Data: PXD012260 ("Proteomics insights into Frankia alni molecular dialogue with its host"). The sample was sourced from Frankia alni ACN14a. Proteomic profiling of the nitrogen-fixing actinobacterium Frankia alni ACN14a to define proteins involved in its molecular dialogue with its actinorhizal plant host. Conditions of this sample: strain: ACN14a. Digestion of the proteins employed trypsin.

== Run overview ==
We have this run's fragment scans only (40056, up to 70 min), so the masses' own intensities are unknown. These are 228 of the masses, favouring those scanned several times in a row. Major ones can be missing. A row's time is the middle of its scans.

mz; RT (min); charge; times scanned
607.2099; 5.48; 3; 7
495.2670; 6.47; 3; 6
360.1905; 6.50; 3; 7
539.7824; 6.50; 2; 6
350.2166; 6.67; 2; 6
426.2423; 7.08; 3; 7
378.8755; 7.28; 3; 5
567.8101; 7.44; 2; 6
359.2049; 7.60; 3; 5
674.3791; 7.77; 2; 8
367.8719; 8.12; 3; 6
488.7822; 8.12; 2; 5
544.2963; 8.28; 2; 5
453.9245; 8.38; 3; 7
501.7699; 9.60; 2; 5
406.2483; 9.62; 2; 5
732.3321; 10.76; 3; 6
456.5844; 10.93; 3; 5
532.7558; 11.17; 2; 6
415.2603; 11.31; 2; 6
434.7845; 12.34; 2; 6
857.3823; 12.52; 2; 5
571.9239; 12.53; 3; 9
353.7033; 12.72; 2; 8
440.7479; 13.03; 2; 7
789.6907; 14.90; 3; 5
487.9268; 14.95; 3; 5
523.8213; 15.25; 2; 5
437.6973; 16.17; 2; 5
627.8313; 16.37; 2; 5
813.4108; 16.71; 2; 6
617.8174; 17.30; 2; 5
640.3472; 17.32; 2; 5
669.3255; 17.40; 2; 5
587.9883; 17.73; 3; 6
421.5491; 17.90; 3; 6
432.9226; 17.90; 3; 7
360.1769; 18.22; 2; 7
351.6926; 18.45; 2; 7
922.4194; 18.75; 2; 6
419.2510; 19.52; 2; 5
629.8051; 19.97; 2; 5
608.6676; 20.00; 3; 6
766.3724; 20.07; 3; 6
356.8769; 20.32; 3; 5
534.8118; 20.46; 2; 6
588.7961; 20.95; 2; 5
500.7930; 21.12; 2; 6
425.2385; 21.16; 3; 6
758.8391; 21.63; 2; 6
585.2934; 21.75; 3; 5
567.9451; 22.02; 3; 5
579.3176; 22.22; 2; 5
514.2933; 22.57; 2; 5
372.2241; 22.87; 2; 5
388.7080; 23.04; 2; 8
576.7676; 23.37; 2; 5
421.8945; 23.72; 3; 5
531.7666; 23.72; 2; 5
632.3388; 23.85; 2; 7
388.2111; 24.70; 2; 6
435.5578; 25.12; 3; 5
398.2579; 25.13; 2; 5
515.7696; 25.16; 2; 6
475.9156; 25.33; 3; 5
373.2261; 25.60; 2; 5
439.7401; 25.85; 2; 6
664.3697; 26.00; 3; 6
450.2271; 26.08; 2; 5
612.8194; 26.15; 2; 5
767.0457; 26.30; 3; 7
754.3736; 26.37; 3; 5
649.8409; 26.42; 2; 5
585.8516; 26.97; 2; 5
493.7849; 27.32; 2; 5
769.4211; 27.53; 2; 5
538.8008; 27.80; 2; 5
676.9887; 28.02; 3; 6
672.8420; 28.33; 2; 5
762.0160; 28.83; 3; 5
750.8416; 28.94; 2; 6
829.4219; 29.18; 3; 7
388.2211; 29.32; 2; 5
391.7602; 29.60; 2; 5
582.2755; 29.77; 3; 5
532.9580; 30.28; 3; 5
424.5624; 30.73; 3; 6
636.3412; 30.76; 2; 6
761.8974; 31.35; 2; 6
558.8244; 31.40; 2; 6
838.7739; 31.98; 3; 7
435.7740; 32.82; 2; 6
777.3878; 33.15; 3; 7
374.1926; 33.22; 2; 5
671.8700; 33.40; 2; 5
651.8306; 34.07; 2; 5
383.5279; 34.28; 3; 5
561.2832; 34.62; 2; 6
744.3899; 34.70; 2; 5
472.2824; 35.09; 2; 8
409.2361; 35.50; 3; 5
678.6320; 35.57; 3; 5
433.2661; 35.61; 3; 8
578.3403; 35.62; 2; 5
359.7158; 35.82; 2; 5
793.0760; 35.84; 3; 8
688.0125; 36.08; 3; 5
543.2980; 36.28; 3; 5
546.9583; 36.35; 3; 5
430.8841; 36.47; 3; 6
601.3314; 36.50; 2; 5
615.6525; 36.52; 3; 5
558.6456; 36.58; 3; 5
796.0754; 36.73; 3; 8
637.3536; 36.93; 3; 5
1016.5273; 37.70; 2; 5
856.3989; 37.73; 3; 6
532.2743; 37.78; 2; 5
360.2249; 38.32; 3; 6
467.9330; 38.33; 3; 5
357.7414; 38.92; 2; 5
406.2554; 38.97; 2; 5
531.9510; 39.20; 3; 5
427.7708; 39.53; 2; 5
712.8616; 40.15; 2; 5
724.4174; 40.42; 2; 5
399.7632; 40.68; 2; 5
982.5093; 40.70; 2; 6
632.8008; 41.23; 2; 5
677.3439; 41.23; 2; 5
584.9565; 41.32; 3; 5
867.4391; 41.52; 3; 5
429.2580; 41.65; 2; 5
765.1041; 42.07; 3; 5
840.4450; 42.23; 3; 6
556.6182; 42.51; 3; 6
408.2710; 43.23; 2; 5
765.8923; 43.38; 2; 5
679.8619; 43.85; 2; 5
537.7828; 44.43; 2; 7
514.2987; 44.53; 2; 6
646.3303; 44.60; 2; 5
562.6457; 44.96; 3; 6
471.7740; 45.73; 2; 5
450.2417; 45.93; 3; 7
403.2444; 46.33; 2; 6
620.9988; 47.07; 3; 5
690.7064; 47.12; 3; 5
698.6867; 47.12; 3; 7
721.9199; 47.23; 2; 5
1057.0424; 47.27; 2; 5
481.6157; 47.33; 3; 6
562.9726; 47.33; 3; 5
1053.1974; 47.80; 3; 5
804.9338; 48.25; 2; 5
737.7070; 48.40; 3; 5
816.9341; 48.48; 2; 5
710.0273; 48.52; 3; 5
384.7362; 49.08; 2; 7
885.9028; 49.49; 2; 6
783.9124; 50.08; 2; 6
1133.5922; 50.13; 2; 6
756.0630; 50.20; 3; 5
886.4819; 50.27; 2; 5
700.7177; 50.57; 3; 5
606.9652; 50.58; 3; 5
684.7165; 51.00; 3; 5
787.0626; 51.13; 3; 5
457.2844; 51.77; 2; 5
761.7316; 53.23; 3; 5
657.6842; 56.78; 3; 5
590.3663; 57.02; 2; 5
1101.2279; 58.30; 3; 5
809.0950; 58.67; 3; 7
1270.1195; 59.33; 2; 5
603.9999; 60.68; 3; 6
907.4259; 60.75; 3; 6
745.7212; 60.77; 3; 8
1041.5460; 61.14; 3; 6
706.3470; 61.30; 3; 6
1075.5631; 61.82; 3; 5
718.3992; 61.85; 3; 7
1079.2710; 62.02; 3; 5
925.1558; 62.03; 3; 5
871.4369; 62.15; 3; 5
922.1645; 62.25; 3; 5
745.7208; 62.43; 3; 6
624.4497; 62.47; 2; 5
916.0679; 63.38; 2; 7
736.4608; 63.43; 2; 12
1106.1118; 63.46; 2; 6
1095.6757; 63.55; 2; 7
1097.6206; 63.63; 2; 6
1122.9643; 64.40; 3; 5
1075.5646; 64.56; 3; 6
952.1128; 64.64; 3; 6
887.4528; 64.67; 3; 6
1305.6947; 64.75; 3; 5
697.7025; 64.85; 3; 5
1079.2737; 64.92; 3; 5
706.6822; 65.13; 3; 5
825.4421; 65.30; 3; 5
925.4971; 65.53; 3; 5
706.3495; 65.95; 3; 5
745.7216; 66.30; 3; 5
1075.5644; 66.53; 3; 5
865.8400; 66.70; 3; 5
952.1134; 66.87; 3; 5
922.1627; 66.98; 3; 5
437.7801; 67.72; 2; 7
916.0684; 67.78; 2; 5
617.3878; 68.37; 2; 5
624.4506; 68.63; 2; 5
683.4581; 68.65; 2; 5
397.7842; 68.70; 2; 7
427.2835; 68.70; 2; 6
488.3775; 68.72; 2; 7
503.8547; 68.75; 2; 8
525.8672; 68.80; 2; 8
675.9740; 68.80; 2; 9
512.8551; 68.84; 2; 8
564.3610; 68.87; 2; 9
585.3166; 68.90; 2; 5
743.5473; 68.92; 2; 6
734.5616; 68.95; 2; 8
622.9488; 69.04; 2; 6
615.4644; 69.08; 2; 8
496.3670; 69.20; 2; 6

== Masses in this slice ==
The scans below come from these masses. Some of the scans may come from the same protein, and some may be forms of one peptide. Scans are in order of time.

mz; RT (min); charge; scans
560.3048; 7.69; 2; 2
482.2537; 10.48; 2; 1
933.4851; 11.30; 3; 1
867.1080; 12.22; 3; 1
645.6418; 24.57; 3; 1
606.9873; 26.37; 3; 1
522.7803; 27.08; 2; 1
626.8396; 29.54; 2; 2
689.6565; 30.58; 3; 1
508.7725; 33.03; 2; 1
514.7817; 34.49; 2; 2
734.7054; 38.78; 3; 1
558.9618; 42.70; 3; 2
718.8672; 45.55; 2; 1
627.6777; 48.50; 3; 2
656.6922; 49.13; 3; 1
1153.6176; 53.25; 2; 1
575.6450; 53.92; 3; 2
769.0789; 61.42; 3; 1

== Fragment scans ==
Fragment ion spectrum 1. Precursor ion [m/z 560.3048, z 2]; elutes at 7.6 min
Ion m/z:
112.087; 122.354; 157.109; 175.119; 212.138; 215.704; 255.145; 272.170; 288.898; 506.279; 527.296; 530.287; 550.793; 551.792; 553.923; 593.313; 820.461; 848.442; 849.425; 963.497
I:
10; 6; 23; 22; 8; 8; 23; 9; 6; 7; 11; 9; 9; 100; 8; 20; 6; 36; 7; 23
Fragment annotation: [(112.087, "immonium R-NH3"), (157.109, "y1-H2O"), (175.119, "y1"), (255.145, "y2-NH3"), (272.170, "y2"), (506.279, "y4"), (527.296, "b4"), (551.792, "precursor-NH3++"), (593.313, "y5"), (848.442, "b7"), (963.497, "y8")]
Potential peptides:
1. RQIESPHPR	0.99
Source protein: OxPP cycle protein opcA (FRAAL4577, Q0RH16)

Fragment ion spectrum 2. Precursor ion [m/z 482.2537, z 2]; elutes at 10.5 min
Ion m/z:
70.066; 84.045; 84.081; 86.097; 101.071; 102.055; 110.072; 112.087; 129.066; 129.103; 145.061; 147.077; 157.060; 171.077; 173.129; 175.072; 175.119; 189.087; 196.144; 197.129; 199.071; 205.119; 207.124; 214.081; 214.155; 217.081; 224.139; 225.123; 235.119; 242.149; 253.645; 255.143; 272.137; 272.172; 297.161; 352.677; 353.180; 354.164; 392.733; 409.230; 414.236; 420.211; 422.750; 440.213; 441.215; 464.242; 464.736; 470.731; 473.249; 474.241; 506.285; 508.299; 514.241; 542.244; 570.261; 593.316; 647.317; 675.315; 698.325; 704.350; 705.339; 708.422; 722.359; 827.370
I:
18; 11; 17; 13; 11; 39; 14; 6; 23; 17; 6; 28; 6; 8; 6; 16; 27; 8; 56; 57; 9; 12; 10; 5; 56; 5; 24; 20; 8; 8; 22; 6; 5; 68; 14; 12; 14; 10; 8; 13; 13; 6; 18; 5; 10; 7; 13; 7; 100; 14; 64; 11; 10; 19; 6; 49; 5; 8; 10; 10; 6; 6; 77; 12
Compared with scan 1, this peptide measures about 156.10 Da lighter. Recurring here: scan 1's y1, y2, y4 and y5.
Fragment annotation: [(70.066, "immonium P"), (84.045, "immonium E-H2O"), (86.097, "immonium L/I"), (101.071, "a1"), (102.055, "immonium E"), (110.072, "immonium H"), (112.087, "immonium R-NH3"), (175.119, "y1"), (189.087, "internal-ES-CO"), (199.071, "internal-ES-H2O"), (207.124, "internal-PH-CO"), (214.155, "a2"), (217.081, "internal-ES"), (224.139, "b2-H2O"), (225.123, "b2-NH3"), (235.119, "internal-PH"), (242.149, "b2"), (253.645, "y4++"), (255.143, "y2-NH3"), (272.172, "y2"), (297.161, "y5++"), (352.677, "y6-H2O++"), (353.180, "b3-H2O"), (354.164, "b3-NH3"), (409.230, "y3"), (440.213, "b4-H2O"), (473.249, "precursor-H2O++"), (506.285, "y4"), (593.316, "y5"), (675.315, "b6-NH3"), (704.350, "y6-H2O"), (722.359, "y6")]
Potential peptides:
1. QIESPHPR	0.99
Source protein: OxPP cycle protein opcA (FRAAL4577, Q0RH16)

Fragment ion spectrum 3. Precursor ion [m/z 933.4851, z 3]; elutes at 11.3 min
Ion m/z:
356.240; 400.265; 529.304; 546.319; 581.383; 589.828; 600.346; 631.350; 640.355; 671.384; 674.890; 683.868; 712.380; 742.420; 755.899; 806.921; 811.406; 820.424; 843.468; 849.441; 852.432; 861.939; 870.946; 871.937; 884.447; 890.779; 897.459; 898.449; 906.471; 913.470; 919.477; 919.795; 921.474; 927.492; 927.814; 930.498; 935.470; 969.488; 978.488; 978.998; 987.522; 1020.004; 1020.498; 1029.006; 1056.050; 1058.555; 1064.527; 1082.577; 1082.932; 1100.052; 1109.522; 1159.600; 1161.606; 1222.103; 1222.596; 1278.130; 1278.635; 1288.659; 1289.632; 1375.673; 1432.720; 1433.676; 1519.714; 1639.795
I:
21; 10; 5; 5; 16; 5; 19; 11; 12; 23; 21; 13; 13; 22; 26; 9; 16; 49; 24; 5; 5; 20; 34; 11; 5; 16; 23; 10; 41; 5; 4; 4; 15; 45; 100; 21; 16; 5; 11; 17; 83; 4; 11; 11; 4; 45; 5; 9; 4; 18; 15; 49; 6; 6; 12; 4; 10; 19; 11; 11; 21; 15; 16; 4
Fragment annotation: [(356.240, "b3"), (400.265, "y3"), (529.304, "y4"), (546.319, "b11++"), (581.383, "b5"), (589.828, "b12++"), (600.346, "y5"), (631.350, "b13-H2O++"), (640.355, "b13++"), (671.384, "y6"), (683.868, "b14++"), (712.380, "b15++"), (742.420, "y7"), (755.899, "b16++"), (811.406, "b17-H2O++"), (820.424, "b17++"), (843.468, "y8"), (861.939, "b18-H2O++"), (870.946, "b18++"), (897.459, "b19-H2O++"), (906.471, "b19++"), (913.470, "y9-NH3"), (927.492, "precursor-H2O+++"), (927.814, "precursor-NH3+++"), (930.498, "y9"), (969.488, "b21-H2O++"), (978.488, "b21++"), (978.998, "b21++ M+1"), (987.522, "y10"), (1020.004, "b22-H2O++"), (1020.498, "b22-NH3++"), (1029.006, "b22++"), (1058.555, "y11"), (1064.527, "b23++"), (1100.052, "b24++"), (1109.522, "y24++"), (1159.600, "y12"), (1222.103, "y26++"), (1222.596, "y26++ M+1"), (1278.130, "b27++"), (1278.635, "b27++ M+1"), (1288.659, "y13"), (1375.673, "y14"), (1432.720, "y15"), (1519.714, "y16")]
Potential peptides:
1. AKRPKPGPATSSTSGSETAGSTAAAERPK	0.99
Source protein: OxPP cycle protein opcA (FRAAL4577, Q0RH16)

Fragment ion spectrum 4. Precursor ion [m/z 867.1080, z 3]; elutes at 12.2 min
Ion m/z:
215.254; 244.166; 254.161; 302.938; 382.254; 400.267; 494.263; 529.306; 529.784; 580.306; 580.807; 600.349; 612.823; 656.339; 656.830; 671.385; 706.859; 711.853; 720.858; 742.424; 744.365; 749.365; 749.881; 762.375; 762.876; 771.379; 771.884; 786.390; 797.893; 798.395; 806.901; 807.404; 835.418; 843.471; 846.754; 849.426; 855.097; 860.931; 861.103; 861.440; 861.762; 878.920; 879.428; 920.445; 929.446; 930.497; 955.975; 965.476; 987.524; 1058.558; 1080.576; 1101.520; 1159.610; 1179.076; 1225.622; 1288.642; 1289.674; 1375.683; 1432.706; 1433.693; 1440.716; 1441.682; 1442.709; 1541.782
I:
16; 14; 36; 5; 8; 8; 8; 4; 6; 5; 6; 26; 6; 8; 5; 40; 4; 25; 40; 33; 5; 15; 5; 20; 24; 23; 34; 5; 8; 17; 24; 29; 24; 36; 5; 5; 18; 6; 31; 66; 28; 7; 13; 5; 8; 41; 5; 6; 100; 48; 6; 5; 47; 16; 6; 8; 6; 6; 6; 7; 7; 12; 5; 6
Compared with scan 3, this peptide measures about 199.13 Da lighter. Shared peaks include that scan's y8, y9, y10, y11, y12, y13, y14 and y15. Shifted by that mass, divided by the ion's charge: that scan's b5 to 382.254 (b3 here), b15++ to 612.823 (b13++ here), b16++ to 656.339 (b14++ here), b17++ to 720.858 (b15++ here), b18++ to 771.379 (b16++ here).
Fragment annotation: [(244.166, "y2"), (254.161, "b2"), (382.254, "b3"), (400.267, "y3"), (494.263, "y10++"), (529.306, "y4"), (529.784, "y11++"), (580.306, "y12++"), (580.807, "y12++ M+1"), (600.349, "y5"), (612.823, "b13++"), (656.339, "b14++"), (671.385, "y6"), (711.853, "b15-H2O++"), (720.858, "b15++"), (742.424, "y7"), (762.375, "b16-H2O++"), (762.876, "b16-NH3++"), (771.379, "b16++"), (771.884, "b16++ M+1"), (797.893, "b17-H2O++"), (798.395, "b17-NH3++"), (806.901, "b17++"), (807.404, "b17++ M+1"), (835.418, "b18++"), (843.471, "y8"), (861.103, "precursor-H2O+++"), (861.440, "precursor-NH3+++"), (878.920, "b19++"), (879.428, "b19++ M+1"), (920.445, "b20-H2O++"), (929.446, "b20++"), (930.497, "y9"), (955.975, "b21-H2O++"), (987.524, "y10"), (1058.558, "y11"), (1080.576, "b11"), (1159.610, "y12"), (1288.642, "y13"), (1375.683, "y14"), (1432.706, "y15"), (1440.716, "b15"), (1541.782, "b16")]
Potential peptides:
1. RPKPGPATSSTSGSETAGSTAAAERPK	0.99
Source protein: OxPP cycle protein opcA (FRAAL4577, Q0RH16)

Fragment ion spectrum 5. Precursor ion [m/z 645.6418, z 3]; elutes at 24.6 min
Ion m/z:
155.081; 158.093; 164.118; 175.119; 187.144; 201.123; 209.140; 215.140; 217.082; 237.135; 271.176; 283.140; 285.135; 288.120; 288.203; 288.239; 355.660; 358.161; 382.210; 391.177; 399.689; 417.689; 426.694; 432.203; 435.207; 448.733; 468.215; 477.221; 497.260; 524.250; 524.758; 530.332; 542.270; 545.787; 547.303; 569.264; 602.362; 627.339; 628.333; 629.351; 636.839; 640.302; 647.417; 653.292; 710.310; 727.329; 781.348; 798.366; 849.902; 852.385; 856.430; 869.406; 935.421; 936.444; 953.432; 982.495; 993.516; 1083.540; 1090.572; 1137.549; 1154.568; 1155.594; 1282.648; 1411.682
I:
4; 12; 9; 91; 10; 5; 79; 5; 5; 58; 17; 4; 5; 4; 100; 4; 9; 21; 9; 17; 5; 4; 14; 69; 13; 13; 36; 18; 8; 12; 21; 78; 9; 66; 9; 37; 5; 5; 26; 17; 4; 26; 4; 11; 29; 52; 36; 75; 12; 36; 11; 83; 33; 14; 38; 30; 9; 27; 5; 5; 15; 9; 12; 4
Fragment annotation: [(158.093, "y1-NH3"), (175.119, "y1"), (187.144, "internal-TL-CO"), (209.140, "a2"), (215.140, "internal-TL"), (217.082, "internal-SE"), (237.135, "b2"), (285.135, "y4++"), (288.120, "internal-SEA"), (355.660, "b7++"), (391.177, "b8++"), (399.689, "y7++"), (417.689, "b9-H2O++"), (426.694, "b9++"), (432.203, "y3"), (435.207, "y8++"), (468.215, "b10-H2O++"), (477.221, "b10++"), (524.250, "b5"), (524.758, "b11-H2O++"), (542.270, "y10++"), (569.264, "y4"), (640.302, "y5"), (653.292, "b6"), (710.310, "b7"), (727.329, "y6"), (781.348, "b8"), (798.366, "y7"), (849.902, "y17++"), (852.385, "b9"), (869.406, "y8"), (935.421, "b10-H2O"), (953.432, "b10"), (982.495, "y9"), (1083.540, "y10"), (1137.549, "b12"), (1154.568, "y11"), (1282.648, "y13"), (1411.682, "y14")]
Potential peptides:
1. HVSEAEGAATLAASAHPC(+57.02)R	0.99
Source protein: OxPP cycle protein opcA (FRAAL4577, Q0RH16)

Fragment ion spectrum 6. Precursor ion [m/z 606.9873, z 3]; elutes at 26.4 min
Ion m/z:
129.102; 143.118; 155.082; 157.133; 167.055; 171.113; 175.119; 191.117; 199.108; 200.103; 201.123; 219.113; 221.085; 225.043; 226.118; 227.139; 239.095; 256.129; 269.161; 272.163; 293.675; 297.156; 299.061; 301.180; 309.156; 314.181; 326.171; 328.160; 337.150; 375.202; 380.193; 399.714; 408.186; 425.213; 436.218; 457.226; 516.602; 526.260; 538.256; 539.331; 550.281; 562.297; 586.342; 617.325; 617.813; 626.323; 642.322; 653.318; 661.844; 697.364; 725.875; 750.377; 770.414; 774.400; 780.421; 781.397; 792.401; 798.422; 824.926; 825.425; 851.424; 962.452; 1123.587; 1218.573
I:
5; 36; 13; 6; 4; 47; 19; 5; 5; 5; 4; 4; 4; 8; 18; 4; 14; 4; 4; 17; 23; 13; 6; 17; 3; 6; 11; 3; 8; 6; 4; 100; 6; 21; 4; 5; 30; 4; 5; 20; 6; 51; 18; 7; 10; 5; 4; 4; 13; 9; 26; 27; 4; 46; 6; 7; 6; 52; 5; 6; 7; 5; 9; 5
Fragment annotation: [(143.118, "a2"), (155.082, "internal-PG"), (171.113, "b2"), (175.119, "y1"), (199.108, "internal-TP"), (200.103, "internal-AQ"), (201.123, "internal-VT"), (226.118, "internal-QP"), (256.129, "internal-TPG"), (272.163, "b3"), (293.675, "y5++"), (297.156, "internal-AQP"), (326.171, "internal-PID"), (328.160, "internal-GAAQ"), (399.714, "y7++"), (425.213, "internal-PGAAQ"), (457.226, "y8++"), (516.602, "y15+++"), (562.297, "y10++"), (586.342, "y5"), (617.325, "y11-H2O++"), (617.813, "y11-NH3++"), (626.323, "y11++"), (661.844, "y12++"), (697.364, "y13++"), (725.875, "y14++"), (774.400, "b16++"), (781.397, "y7-NH3"), (798.422, "y7"), (824.926, "y16++"), (825.425, "y16++ M+1"), (1123.587, "y10")]
Potential peptides:
1. AVTPGAAQPIDPDTGRPR	0.99
Source protein: UvrABC system protein C (uvrC, Q0RH00)

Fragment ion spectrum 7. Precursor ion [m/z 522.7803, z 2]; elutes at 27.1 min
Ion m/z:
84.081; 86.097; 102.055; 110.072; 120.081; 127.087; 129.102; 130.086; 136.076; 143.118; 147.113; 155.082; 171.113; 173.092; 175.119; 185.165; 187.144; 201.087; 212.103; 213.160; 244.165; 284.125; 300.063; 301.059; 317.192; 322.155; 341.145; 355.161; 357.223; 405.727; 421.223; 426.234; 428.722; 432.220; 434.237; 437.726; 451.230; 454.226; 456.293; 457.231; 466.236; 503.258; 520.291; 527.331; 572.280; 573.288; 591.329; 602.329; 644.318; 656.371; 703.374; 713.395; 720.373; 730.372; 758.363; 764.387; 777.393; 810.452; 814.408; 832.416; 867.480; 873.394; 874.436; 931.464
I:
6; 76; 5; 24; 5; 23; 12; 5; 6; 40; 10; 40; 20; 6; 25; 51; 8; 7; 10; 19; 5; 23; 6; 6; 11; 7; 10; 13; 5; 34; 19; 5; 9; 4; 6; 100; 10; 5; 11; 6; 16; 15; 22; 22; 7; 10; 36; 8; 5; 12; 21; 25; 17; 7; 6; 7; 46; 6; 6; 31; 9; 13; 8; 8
Fragment annotation: [(86.097, "immonium L/I"), (102.055, "immonium E"), (127.087, "internal-GP-CO"), (143.118, "a2"), (155.082, "internal-GP"), (171.113, "b2"), (173.092, "internal-EA-CO"), (175.119, "y1"), (201.087, "internal-EA"), (212.103, "internal-GPG"), (284.125, "internal-PGE"), (322.155, "y2"), (341.145, "internal-GPGE"), (355.161, "internal-PGEA"), (357.223, "y3-CH4SO"), (405.727, "y8-CH4SO++"), (421.223, "y3"), (426.234, "a5"), (428.722, "y8-H2O++"), (434.237, "y9-CH4SO++"), (437.726, "y8++"), (454.226, "b5"), (456.293, "y4-CH4SO"), (457.231, "y9-H2O++"), (466.236, "y9++"), (520.291, "y4"), (527.331, "y5-CH4SO"), (591.329, "y5"), (656.371, "y6-CH4SO"), (713.395, "y7-CH4SO"), (720.373, "y6"), (777.393, "y7"), (810.452, "y8-CH4SO"), (931.464, "y9")]
Potential peptides:
1. LGPGEAVVM(+15.99)R	0.99
Source protein: OxPP cycle protein opcA (FRAAL4577, Q0RH16)
Probable co-eluting peptide: VIETVADAAR, charge 2, m/z 522.79; its peaks: b2 213.160, y3 317.192, y4 432.220, y5 503.258, y6 602.329, y7 703.374, y8 832.416

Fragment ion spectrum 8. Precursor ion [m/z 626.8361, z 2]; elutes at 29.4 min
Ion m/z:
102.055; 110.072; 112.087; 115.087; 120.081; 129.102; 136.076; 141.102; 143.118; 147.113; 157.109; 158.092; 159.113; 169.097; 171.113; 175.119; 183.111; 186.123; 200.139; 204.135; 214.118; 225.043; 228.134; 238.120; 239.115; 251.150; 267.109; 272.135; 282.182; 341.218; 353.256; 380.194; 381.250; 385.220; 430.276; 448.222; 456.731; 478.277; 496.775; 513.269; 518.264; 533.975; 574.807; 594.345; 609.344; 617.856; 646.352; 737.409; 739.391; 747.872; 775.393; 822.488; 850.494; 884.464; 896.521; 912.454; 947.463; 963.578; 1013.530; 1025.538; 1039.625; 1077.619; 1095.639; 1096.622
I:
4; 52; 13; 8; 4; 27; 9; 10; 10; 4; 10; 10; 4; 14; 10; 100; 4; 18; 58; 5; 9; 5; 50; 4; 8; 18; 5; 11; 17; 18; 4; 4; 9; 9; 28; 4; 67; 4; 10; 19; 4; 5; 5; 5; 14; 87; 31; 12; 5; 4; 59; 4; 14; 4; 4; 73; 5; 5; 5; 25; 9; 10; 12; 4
Fragment annotation: [(102.055, "immonium E"), (110.072, "immonium H"), (112.087, "immonium R-NH3"), (157.109, "y1-H2O"), (158.092, "y1-NH3"), (175.119, "y1"), (200.139, "a2"), (228.134, "b2"), (239.115, "internal-HE-CO"), (251.150, "internal-LH"), (267.109, "internal-HE"), (341.218, "b3"), (380.194, "internal-LHE"), (430.276, "y4"), (456.731, "y8++"), (478.277, "b4"), (513.269, "y9++"), (646.352, "y6"), (775.393, "y7"), (912.454, "y8"), (947.463, "b9-H2O"), (1025.538, "y9")]
Potential peptides:
1. NLLHETDAAIR	0.99
Source protein: NodB homology domain-containing protein (FRAAL4176, Q0RI53)
Probable co-eluting peptide: RAQGPGGLILNR, charge 2, m/z 626.37; its peaks: b8 737.409, b9 850.494, b10 963.578, b11 1077.619

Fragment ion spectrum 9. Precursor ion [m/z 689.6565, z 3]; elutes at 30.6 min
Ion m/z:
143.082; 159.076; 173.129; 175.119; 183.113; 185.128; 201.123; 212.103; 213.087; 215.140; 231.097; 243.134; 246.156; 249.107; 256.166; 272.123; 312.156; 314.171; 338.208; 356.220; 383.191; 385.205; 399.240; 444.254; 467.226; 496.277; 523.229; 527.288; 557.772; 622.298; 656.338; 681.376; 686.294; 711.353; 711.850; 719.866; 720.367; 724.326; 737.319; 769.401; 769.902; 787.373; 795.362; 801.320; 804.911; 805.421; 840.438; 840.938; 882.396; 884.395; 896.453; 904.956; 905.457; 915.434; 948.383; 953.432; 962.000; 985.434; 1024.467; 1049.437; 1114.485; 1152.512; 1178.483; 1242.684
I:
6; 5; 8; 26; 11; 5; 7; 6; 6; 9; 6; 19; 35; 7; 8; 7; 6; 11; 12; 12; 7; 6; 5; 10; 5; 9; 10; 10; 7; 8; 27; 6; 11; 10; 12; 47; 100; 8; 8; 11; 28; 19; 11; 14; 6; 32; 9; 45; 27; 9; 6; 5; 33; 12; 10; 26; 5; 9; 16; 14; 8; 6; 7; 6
Fragment annotation: [(175.119, "y1"), (399.240, "b3"), (467.226, "y3"), (527.288, "b4"), (557.772, "b9++"), (656.338, "b5"), (724.326, "y5"), (787.373, "b6"), (795.362, "y6"), (882.396, "y7"), (915.434, "b7"), (953.432, "y8"), (1024.467, "y9"), (1152.512, "y10")]
Potential peptides:
1. RLEQEMQQAASAQEYER	0.99
Source protein: UvrABC system protein C (uvrC, Q0RH00)

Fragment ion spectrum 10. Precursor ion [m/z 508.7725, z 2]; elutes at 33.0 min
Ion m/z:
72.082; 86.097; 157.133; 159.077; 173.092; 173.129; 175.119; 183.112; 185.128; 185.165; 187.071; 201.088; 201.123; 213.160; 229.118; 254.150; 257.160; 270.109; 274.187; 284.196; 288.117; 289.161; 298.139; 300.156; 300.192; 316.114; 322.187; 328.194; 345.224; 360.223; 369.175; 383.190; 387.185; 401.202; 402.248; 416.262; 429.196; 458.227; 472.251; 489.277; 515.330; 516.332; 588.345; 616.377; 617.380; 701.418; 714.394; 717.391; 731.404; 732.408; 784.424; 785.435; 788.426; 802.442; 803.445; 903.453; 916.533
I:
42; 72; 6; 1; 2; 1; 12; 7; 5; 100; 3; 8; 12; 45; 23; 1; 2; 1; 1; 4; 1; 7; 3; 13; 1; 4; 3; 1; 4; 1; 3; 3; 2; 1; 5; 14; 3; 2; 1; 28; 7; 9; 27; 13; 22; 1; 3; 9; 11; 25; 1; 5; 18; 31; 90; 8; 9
Fragment annotation: [(72.082, "immonium V"), (86.097, "immonium L/I"), (175.119, "y1"), (201.123, "a2"), (229.118, "b2"), (289.161, "y3"), (300.156, "b3"), (300.192, "internal-VSI"), (316.114, "internal-DAE"), (387.185, "internal-AEVS"), (401.202, "a4"), (402.248, "y4"), (429.196, "b4"), (472.251, "y5-NH3"), (489.277, "y5"), (588.345, "y6"), (717.391, "y7"), (788.426, "y8"), (903.453, "y9")]
Potential peptides:
1. LDAEVSIGGR	0.99
Source protein: OxPP cycle protein opcA (FRAAL4577, Q0RH16)
Probable co-eluting peptide: VLADTVAAVR, charge 2, m/z 507.80; its peaks: b2 213.160, y2 274.187, b3 284.196, y3 345.224, y4 416.262, y5 515.330, y6 616.377, y7 731.404, y8 802.442

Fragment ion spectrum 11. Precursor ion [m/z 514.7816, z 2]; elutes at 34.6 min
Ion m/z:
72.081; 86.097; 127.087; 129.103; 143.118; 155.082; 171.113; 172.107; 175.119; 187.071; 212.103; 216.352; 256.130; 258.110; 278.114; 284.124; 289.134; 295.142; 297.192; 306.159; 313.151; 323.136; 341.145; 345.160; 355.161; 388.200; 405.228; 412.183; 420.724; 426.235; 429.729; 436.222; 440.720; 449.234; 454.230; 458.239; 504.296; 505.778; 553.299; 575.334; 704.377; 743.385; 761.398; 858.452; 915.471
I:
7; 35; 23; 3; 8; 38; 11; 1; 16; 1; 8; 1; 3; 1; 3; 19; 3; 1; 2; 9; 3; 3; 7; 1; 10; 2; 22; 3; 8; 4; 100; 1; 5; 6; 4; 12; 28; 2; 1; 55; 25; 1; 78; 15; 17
Compared with scan 7, this peptide measures about 16.00 Da lighter. Recurring here: scan 7's b2, b5 and y1. Shifted by that mass: scan 7's y2 to 306.159, y3 to 405.228, y4 to 504.296, y5 to 575.334, y6 to 704.377.
Fragment annotation: [(72.081, "immonium V"), (86.097, "immonium L/I"), (127.087, "internal-GP-CO"), (143.118, "a2"), (155.082, "internal-GP"), (171.113, "b2"), (175.119, "y1"), (187.071, "internal-GE"), (212.103, "internal-GPG"), (258.110, "internal-GEA"), (284.124, "internal-PGE"), (289.134, "y2-NH3"), (306.159, "y2"), (341.145, "internal-GPGE"), (355.161, "internal-PGEA"), (388.200, "y3-NH3"), (405.228, "y3"), (420.724, "y8-H2O++"), (426.235, "a5"), (429.729, "y8++"), (436.222, "b5-H2O"), (449.234, "y9-H2O++"), (454.230, "b5"), (458.239, "y9++"), (504.296, "y4"), (505.778, "precursor-H2O++"), (553.299, "internal-PGEAVV"), (575.334, "y5"), (704.377, "y6"), (743.385, "y7-H2O"), (761.398, "y7"), (858.452, "y8"), (915.471, "y9")]
Potential peptides:
1. LGPGEAVVMR	0.99
Source protein: OxPP cycle protein opcA (FRAAL4577, Q0RH16)

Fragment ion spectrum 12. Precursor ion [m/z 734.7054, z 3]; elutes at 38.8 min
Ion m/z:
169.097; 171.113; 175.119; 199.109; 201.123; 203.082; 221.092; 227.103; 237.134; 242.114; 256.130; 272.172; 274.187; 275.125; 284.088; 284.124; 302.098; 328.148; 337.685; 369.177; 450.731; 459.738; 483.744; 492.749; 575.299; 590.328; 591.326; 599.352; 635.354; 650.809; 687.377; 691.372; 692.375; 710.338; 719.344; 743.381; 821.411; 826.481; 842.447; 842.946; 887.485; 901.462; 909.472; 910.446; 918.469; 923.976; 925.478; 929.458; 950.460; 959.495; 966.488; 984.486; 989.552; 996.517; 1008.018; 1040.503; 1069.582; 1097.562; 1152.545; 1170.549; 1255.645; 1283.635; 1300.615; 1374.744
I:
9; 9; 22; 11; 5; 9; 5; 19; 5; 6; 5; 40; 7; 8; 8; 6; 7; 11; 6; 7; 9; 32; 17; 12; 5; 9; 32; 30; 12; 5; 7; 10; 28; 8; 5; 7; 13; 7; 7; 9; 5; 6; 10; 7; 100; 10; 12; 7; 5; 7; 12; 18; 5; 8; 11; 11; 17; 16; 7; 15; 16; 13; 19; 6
Fragment annotation: [(169.097, "internal-PA"), (171.113, "internal-TP-CO"), (175.119, "y1"), (199.109, "internal-TP"), (201.123, "internal-SI"), (227.103, "internal-PE"), (242.114, "internal-PGS"), (256.130, "a3"), (284.124, "b3"), (328.148, "internal-PET"), (337.685, "y6-H2O++"), (450.731, "y8-H2O++"), (459.738, "y8++"), (591.326, "y5"), (692.375, "y6"), (821.411, "y7"), (918.469, "y8"), (923.976, "y17++"), (929.458, "b9"), (959.495, "y18++"), (1008.018, "y19++"), (1152.545, "b12-H2O"), (1170.549, "b12"), (1255.645, "y12-NH3"), (1283.635, "b13")]
Potential peptides:
1. ADPASYRPAPGSIPETPGVYR as its M+1 isotope	0.99
Source protein: UvrABC system protein C (uvrC, Q0RH00)

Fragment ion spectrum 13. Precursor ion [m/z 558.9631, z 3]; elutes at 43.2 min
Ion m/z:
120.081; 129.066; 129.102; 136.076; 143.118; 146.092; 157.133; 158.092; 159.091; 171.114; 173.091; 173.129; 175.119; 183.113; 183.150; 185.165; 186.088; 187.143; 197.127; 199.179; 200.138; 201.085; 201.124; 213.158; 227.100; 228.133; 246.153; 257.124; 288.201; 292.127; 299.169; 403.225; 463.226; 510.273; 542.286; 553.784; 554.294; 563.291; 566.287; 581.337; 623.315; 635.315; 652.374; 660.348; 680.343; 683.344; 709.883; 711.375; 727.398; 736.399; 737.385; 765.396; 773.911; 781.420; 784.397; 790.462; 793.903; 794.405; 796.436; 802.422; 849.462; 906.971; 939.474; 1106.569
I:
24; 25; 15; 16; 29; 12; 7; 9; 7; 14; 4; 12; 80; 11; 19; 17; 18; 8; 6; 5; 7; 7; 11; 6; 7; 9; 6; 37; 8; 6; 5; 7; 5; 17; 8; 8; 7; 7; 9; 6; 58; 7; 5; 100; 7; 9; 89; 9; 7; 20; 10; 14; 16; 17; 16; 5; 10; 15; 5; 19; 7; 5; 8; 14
Fragment annotation: [(129.066, "b2"), (136.076, "immonium Y"), (143.118, "internal-LG-CO"), (158.092, "y1-NH3"), (171.114, "internal-LG"), (175.119, "y1"), (186.088, "internal-GQ"), (200.138, "internal-QV-CO"), (228.133, "internal-QV"), (257.124, "b3"), (553.784, "y9++"), (623.315, "y5"), (660.348, "y11++"), (709.883, "y12++"), (736.399, "y6"), (765.396, "y13-NH3++"), (773.911, "y13++"), (793.903, "y14-NH3++"), (794.405, "y14-NH3++ M+1"), (802.422, "y14++"), (1106.569, "y9")]
Potential peptides:
1. AGQVGRPC(+57.02)LLGYIDR	0.99
Source protein: UvrABC system protein C (uvrC, Q0RH00)

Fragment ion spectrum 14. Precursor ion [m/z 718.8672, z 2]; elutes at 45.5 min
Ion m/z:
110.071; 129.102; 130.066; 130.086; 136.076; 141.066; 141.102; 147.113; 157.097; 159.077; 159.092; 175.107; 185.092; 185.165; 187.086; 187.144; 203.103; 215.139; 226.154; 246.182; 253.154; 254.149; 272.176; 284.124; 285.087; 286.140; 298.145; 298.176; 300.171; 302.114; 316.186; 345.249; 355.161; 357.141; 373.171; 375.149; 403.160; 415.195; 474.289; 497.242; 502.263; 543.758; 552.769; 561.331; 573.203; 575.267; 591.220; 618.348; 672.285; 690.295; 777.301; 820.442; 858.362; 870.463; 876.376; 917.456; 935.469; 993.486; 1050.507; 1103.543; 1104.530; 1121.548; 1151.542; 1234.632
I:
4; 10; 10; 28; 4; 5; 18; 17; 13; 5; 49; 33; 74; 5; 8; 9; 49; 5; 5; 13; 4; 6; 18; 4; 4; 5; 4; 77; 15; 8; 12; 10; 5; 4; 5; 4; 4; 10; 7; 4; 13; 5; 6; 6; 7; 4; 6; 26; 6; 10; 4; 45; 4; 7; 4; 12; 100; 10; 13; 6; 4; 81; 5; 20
Fragment annotation: [(129.102, "y1-H2O"), (130.086, "y1-NH3"), (141.066, "internal-TG-H2O"), (147.113, "y1"), (159.077, "internal-TG"), (159.092, "immonium W"), (175.107, "a2"), (185.092, "b2-H2O"), (187.144, "internal-TL-CO"), (203.103, "b2"), (215.139, "internal-TL"), (246.182, "y2"), (272.176, "internal-LW-CO"), (298.176, "b3-H2O"), (300.171, "internal-LW"), (302.114, "internal-WD"), (316.186, "b3"), (345.249, "y3"), (373.171, "internal-GSEV"), (375.149, "internal-DTTG"), (403.160, "internal-WDT"), (415.195, "internal-LWD"), (474.289, "y4"), (502.263, "b4"), (552.769, "y10-NH3++"), (618.348, "y6"), (820.442, "y8"), (917.456, "y9-H2O"), (935.469, "y9"), (1103.543, "y10-H2O"), (1104.530, "y10-NH3"), (1121.548, "y10"), (1234.632, "y11")]
Potential peptides:
1. TTLWDTTGSEVVK	0.99
Source protein: OxPP cycle protein opcA (FRAAL4577, Q0RH16)

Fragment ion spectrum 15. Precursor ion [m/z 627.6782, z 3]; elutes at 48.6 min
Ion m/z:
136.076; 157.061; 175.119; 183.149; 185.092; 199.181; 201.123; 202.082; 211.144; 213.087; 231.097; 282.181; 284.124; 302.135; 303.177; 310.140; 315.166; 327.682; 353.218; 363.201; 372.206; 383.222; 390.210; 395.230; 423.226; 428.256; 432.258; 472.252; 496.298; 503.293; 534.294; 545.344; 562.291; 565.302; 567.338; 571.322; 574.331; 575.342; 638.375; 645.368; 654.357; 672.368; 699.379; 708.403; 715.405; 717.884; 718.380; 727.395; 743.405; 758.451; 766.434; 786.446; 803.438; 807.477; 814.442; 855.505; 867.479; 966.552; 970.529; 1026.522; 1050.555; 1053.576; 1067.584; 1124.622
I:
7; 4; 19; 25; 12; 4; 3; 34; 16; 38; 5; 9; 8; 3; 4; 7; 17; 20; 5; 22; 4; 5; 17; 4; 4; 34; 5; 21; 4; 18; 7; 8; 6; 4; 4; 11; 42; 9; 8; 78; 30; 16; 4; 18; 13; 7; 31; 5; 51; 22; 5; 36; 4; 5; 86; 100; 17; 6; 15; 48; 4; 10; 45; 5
Fragment annotation: [(175.119, "y1"), (183.149, "internal-PL-CO"), (185.092, "internal-PD-CO"), (201.123, "internal-VT"), (211.144, "internal-PL"), (213.087, "internal-PD"), (282.181, "internal-PLA"), (284.124, "internal-APD"), (303.177, "y2"), (310.140, "internal-PDP"), (327.682, "b6-H2O++"), (353.218, "internal-PLAA"), (363.201, "b7-H2O++"), (372.206, "b7++"), (390.210, "y3"), (423.226, "internal-PDPL"), (428.256, "y8++"), (472.252, "b4"), (503.293, "y4"), (534.294, "y10++"), (562.291, "b11++"), (565.302, "internal-PDPLAA"), (571.322, "b5"), (574.331, "y5"), (645.368, "y6"), (654.357, "b13++"), (672.368, "b6"), (715.405, "a7"), (743.405, "b7"), (758.451, "y7"), (786.446, "a8"), (814.442, "b8"), (855.505, "y8"), (970.529, "y9"), (1026.522, "b10"), (1050.555, "y10-NH3"), (1067.584, "y10")]
Potential peptides:
1. RVTDVTAAPDPLAALSQR	0.99
Source protein: OxPP cycle protein opcA (FRAAL4577, Q0RH16)
Probable co-eluting peptide: SNLIVTEASVTQAALHAR, charge 3, m/z 627.68; its peaks: b2 202.082, b3 315.166, y4 496.298, y5 567.338, y6 638.375, y7 766.434, y8 867.479, y9 966.552, y10 1053.576, y11 1124.622

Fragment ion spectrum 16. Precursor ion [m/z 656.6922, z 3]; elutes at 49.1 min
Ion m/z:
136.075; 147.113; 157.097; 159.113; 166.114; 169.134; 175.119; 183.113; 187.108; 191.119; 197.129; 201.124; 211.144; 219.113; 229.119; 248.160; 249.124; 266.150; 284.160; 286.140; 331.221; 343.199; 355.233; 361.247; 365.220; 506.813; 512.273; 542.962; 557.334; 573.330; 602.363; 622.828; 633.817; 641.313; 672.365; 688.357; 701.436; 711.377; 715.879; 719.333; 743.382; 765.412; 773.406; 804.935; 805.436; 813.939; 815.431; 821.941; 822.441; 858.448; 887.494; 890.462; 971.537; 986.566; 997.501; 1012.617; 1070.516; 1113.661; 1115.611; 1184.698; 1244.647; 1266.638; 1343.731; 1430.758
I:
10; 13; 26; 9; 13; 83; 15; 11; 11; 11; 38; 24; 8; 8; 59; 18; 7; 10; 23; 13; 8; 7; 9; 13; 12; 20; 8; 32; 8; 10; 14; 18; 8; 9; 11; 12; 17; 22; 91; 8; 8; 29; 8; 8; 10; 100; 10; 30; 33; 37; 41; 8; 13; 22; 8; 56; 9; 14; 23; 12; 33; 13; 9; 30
Fragment annotation: [(147.113, "y1"), (157.097, "internal-VG"), (159.113, "internal-VS-CO"), (169.134, "internal-PV-CO"), (187.108, "internal-VS"), (197.129, "internal-PV"), (201.124, "a2"), (211.144, "internal-IP"), (229.119, "b2"), (248.160, "y2"), (266.150, "internal-PVS-H2O"), (284.160, "internal-PVS"), (286.140, "internal-EVG"), (361.247, "y3"), (365.220, "y6++"), (512.273, "internal-PVSVE"), (542.962, "y15+++"), (573.330, "y5"), (622.828, "y11++"), (641.313, "internal-PVSVEE"), (672.365, "y12++"), (715.879, "y13++"), (765.412, "y14++"), (804.935, "y15-H2O++"), (805.436, "y15-NH3++"), (813.939, "y15++"), (887.494, "y8"), (986.566, "y9"), (1115.611, "y10"), (1244.647, "y11"), (1343.731, "y12"), (1430.758, "y13")]
Potential peptides:
1. LDIPVSVEEVGTRPDITK	0.99
Source protein: OxPP cycle protein opcA (FRAAL4577, Q0RH16)

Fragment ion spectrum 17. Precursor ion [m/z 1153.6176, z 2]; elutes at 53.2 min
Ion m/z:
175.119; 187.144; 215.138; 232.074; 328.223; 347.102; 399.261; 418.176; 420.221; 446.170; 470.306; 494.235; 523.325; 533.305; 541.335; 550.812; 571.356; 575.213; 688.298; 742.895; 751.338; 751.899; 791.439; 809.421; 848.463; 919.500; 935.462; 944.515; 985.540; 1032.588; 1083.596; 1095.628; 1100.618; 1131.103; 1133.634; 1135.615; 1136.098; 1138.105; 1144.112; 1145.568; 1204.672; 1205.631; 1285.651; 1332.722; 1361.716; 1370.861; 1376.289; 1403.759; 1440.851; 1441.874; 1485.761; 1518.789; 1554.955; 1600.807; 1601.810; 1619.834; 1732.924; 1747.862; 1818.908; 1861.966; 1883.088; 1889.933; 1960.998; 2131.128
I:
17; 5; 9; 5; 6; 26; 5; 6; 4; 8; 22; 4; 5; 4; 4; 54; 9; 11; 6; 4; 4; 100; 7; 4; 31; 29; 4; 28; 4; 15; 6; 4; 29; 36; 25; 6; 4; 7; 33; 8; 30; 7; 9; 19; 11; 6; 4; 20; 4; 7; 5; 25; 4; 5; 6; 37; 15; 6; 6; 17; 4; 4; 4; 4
Fragment annotation: [(175.119, "y1"), (187.144, "a2"), (215.138, "b2"), (328.223, "b3"), (399.261, "b4"), (420.221, "y4"), (523.325, "b6-H2O"), (533.305, "y5"), (541.335, "b6"), (550.812, "y11++"), (742.895, "y15-H2O++"), (751.899, "y15++"), (809.421, "y16++"), (944.515, "y10"), (985.540, "b10-H2O"), (1083.596, "y11-NH3"), (1100.618, "y11"), (1144.112, "precursor-H2O++"), (1285.651, "y13-NH3"), (1361.716, "b13"), (1485.761, "y15-NH3"), (1600.807, "y16-NH3"), (1601.810, "y16-NH3 M+1"), (1747.862, "y17-NH3"), (1818.908, "y18-NH3"), (1889.933, "y19-NH3"), (2131.128, "b22")]
Potential peptides:
1. TLLAAAFDTVSDRPGSAVITSGR as its M+1 isotope	0.99
Source protein: OxPP cycle protein opcA (FRAAL4577, Q0RH16)

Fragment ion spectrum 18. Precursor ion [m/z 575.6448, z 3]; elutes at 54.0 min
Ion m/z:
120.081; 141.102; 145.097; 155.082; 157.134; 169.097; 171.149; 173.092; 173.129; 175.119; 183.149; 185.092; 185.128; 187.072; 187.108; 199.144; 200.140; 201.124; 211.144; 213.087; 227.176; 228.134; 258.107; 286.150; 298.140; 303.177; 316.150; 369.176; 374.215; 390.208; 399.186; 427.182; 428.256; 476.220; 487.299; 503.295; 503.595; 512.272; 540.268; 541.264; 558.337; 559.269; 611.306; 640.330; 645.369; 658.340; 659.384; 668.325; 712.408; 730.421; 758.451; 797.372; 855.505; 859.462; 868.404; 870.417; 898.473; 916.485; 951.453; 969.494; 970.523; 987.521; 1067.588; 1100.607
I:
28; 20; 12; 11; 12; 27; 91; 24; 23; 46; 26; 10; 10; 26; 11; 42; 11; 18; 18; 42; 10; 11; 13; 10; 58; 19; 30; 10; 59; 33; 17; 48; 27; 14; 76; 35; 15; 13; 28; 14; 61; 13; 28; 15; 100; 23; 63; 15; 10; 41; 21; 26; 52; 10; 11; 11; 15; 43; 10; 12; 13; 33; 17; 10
Relative to scan 15, this peptide measures about 156.10 Da lighter. Recurring here: scan 15's y3, y4, y6, y7, y8, y8++, y9 and y10. Moved by the same mass: scan 15's b4 to 316.150 (b3 here), b8 to 658.340 (b7 here), b10 to 870.417 (b9 here).
Fragment annotation: [(173.129, "a2"), (175.119, "y1"), (201.124, "b2"), (286.150, "y2-NH3"), (298.140, "b3-H2O"), (303.177, "y2"), (316.150, "b3"), (390.208, "y3"), (428.256, "y8++"), (503.295, "y4"), (640.330, "b7-H2O"), (645.369, "y6"), (658.340, "b7"), (758.451, "y7"), (855.505, "y8"), (870.417, "b9"), (970.523, "y9"), (1067.588, "y10")]
Potential peptides:
1. VTDVTAAPDPLAALSQR	0.99
Source protein: OxPP cycle protein opcA (FRAAL4577, Q0RH16)
Probable co-eluting peptide: VVPAEELAGEATALAQR, charge 3, m/z 575.65; its peaks: b2 199.144, y3 374.215, y4 487.299, y5 558.337, y6 659.384, y7 730.421, y8 859.462, y9 916.485, y10 987.521, y11 1100.607

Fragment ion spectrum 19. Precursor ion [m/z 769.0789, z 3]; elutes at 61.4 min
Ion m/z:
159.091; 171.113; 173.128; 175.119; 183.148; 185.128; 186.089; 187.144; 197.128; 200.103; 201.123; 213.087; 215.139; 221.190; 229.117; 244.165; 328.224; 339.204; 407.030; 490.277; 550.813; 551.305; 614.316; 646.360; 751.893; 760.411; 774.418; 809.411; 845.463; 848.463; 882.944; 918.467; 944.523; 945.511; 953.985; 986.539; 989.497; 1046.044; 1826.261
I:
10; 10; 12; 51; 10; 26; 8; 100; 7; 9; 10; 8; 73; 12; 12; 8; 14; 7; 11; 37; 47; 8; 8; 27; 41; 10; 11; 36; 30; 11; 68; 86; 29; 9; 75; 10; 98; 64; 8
Fragment annotation: [(171.113, "internal-AV"), (173.128, "internal-TV-CO"), (175.119, "y1"), (185.128, "internal-LA"), (187.144, "a2"), (197.128, "b2-H2O"), (201.123, "internal-TV"), (215.139, "b2"), (328.224, "b3"), (550.813, "y11++"), (751.893, "y15++"), (809.411, "y16++"), (882.944, "y17++"), (918.467, "y18++"), (944.523, "y10"), (953.985, "y19++"), (989.497, "y20++"), (1046.044, "y21++")]
Potential peptides:
1. TLLAAAFDTVSDRPGSAVITSGR	0.90
Source protein: OxPP cycle protein opcA (FRAAL4577, Q0RH16)

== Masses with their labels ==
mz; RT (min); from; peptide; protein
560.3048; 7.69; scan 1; RQIESPHPR; OxPP cycle protein opcA (Q0RH16)
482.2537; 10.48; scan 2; QIESPHPR; OxPP cycle protein opcA (Q0RH16)
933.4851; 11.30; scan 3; AKRPKPGPATSSTSGSETAGSTAAAERPK; OxPP cycle protein opcA (Q0RH16)
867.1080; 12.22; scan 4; RPKPGPATSSTSGSETAGSTAAAERPK; OxPP cycle protein opcA (Q0RH16)
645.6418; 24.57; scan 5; HVSEAEGAATLAASAHPC(+57.02)R; OxPP cycle protein opcA (Q0RH16)
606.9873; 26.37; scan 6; AVTPGAAQPIDPDTGRPR; uvrC
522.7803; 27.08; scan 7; LGPGEAVVM(+15.99)R; OxPP cycle protein opcA (Q0RH16)
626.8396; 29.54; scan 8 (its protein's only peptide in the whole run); NLLHETDAAIR; NodB homology domain-containing protein (Q0RI53) (rests on one peptide)
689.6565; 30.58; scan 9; RLEQEMQQAASAQEYER; uvrC
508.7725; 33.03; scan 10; LDAEVSIGGR; OxPP cycle protein opcA (Q0RH16)
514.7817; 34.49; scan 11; LGPGEAVVMR; OxPP cycle protein opcA (Q0RH16)
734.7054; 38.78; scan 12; ADPASYRPAPGSIPETPGVYR as its M+1 isotope; uvrC
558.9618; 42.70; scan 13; AGQVGRPC(+57.02)LLGYIDR; uvrC
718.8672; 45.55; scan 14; TTLWDTTGSEVVK; OxPP cycle protein opcA (Q0RH16)
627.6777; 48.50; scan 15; RVTDVTAAPDPLAALSQR; OxPP cycle protein opcA (Q0RH16)
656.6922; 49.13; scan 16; LDIPVSVEEVGTRPDITK; OxPP cycle protein opcA (Q0RH16)
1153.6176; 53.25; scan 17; TLLAAAFDTVSDRPGSAVITSGR as its M+1 isotope; OxPP cycle protein opcA (Q0RH16)
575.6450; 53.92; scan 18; VTDVTAAPDPLAALSQR; OxPP cycle protein opcA (Q0RH16)
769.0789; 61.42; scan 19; TLLAAAFDTVSDRPGSAVITSGR; OxPP cycle protein opcA (Q0RH16)

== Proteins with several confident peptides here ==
- Scans 1, 2, 3, 4, 5, 7, 10, 11, 14, 15, 16, 17, 18 and 19: 12 peptides of OxPP cycle protein opcA (FRAAL4577, Q0RH16). These scans cover residues 2-14, 42-60, 67-95, 142-159, 180-202, 218-235 and 369-397 of its 401 residues.
- Scans 6, 9, 12 and 13: 4 peptides of UvrABC system protein C (uvrC, Q0RH00). These scans cover residues 2-22, 164-178, 213-229 and 573-590 of its 802 residues.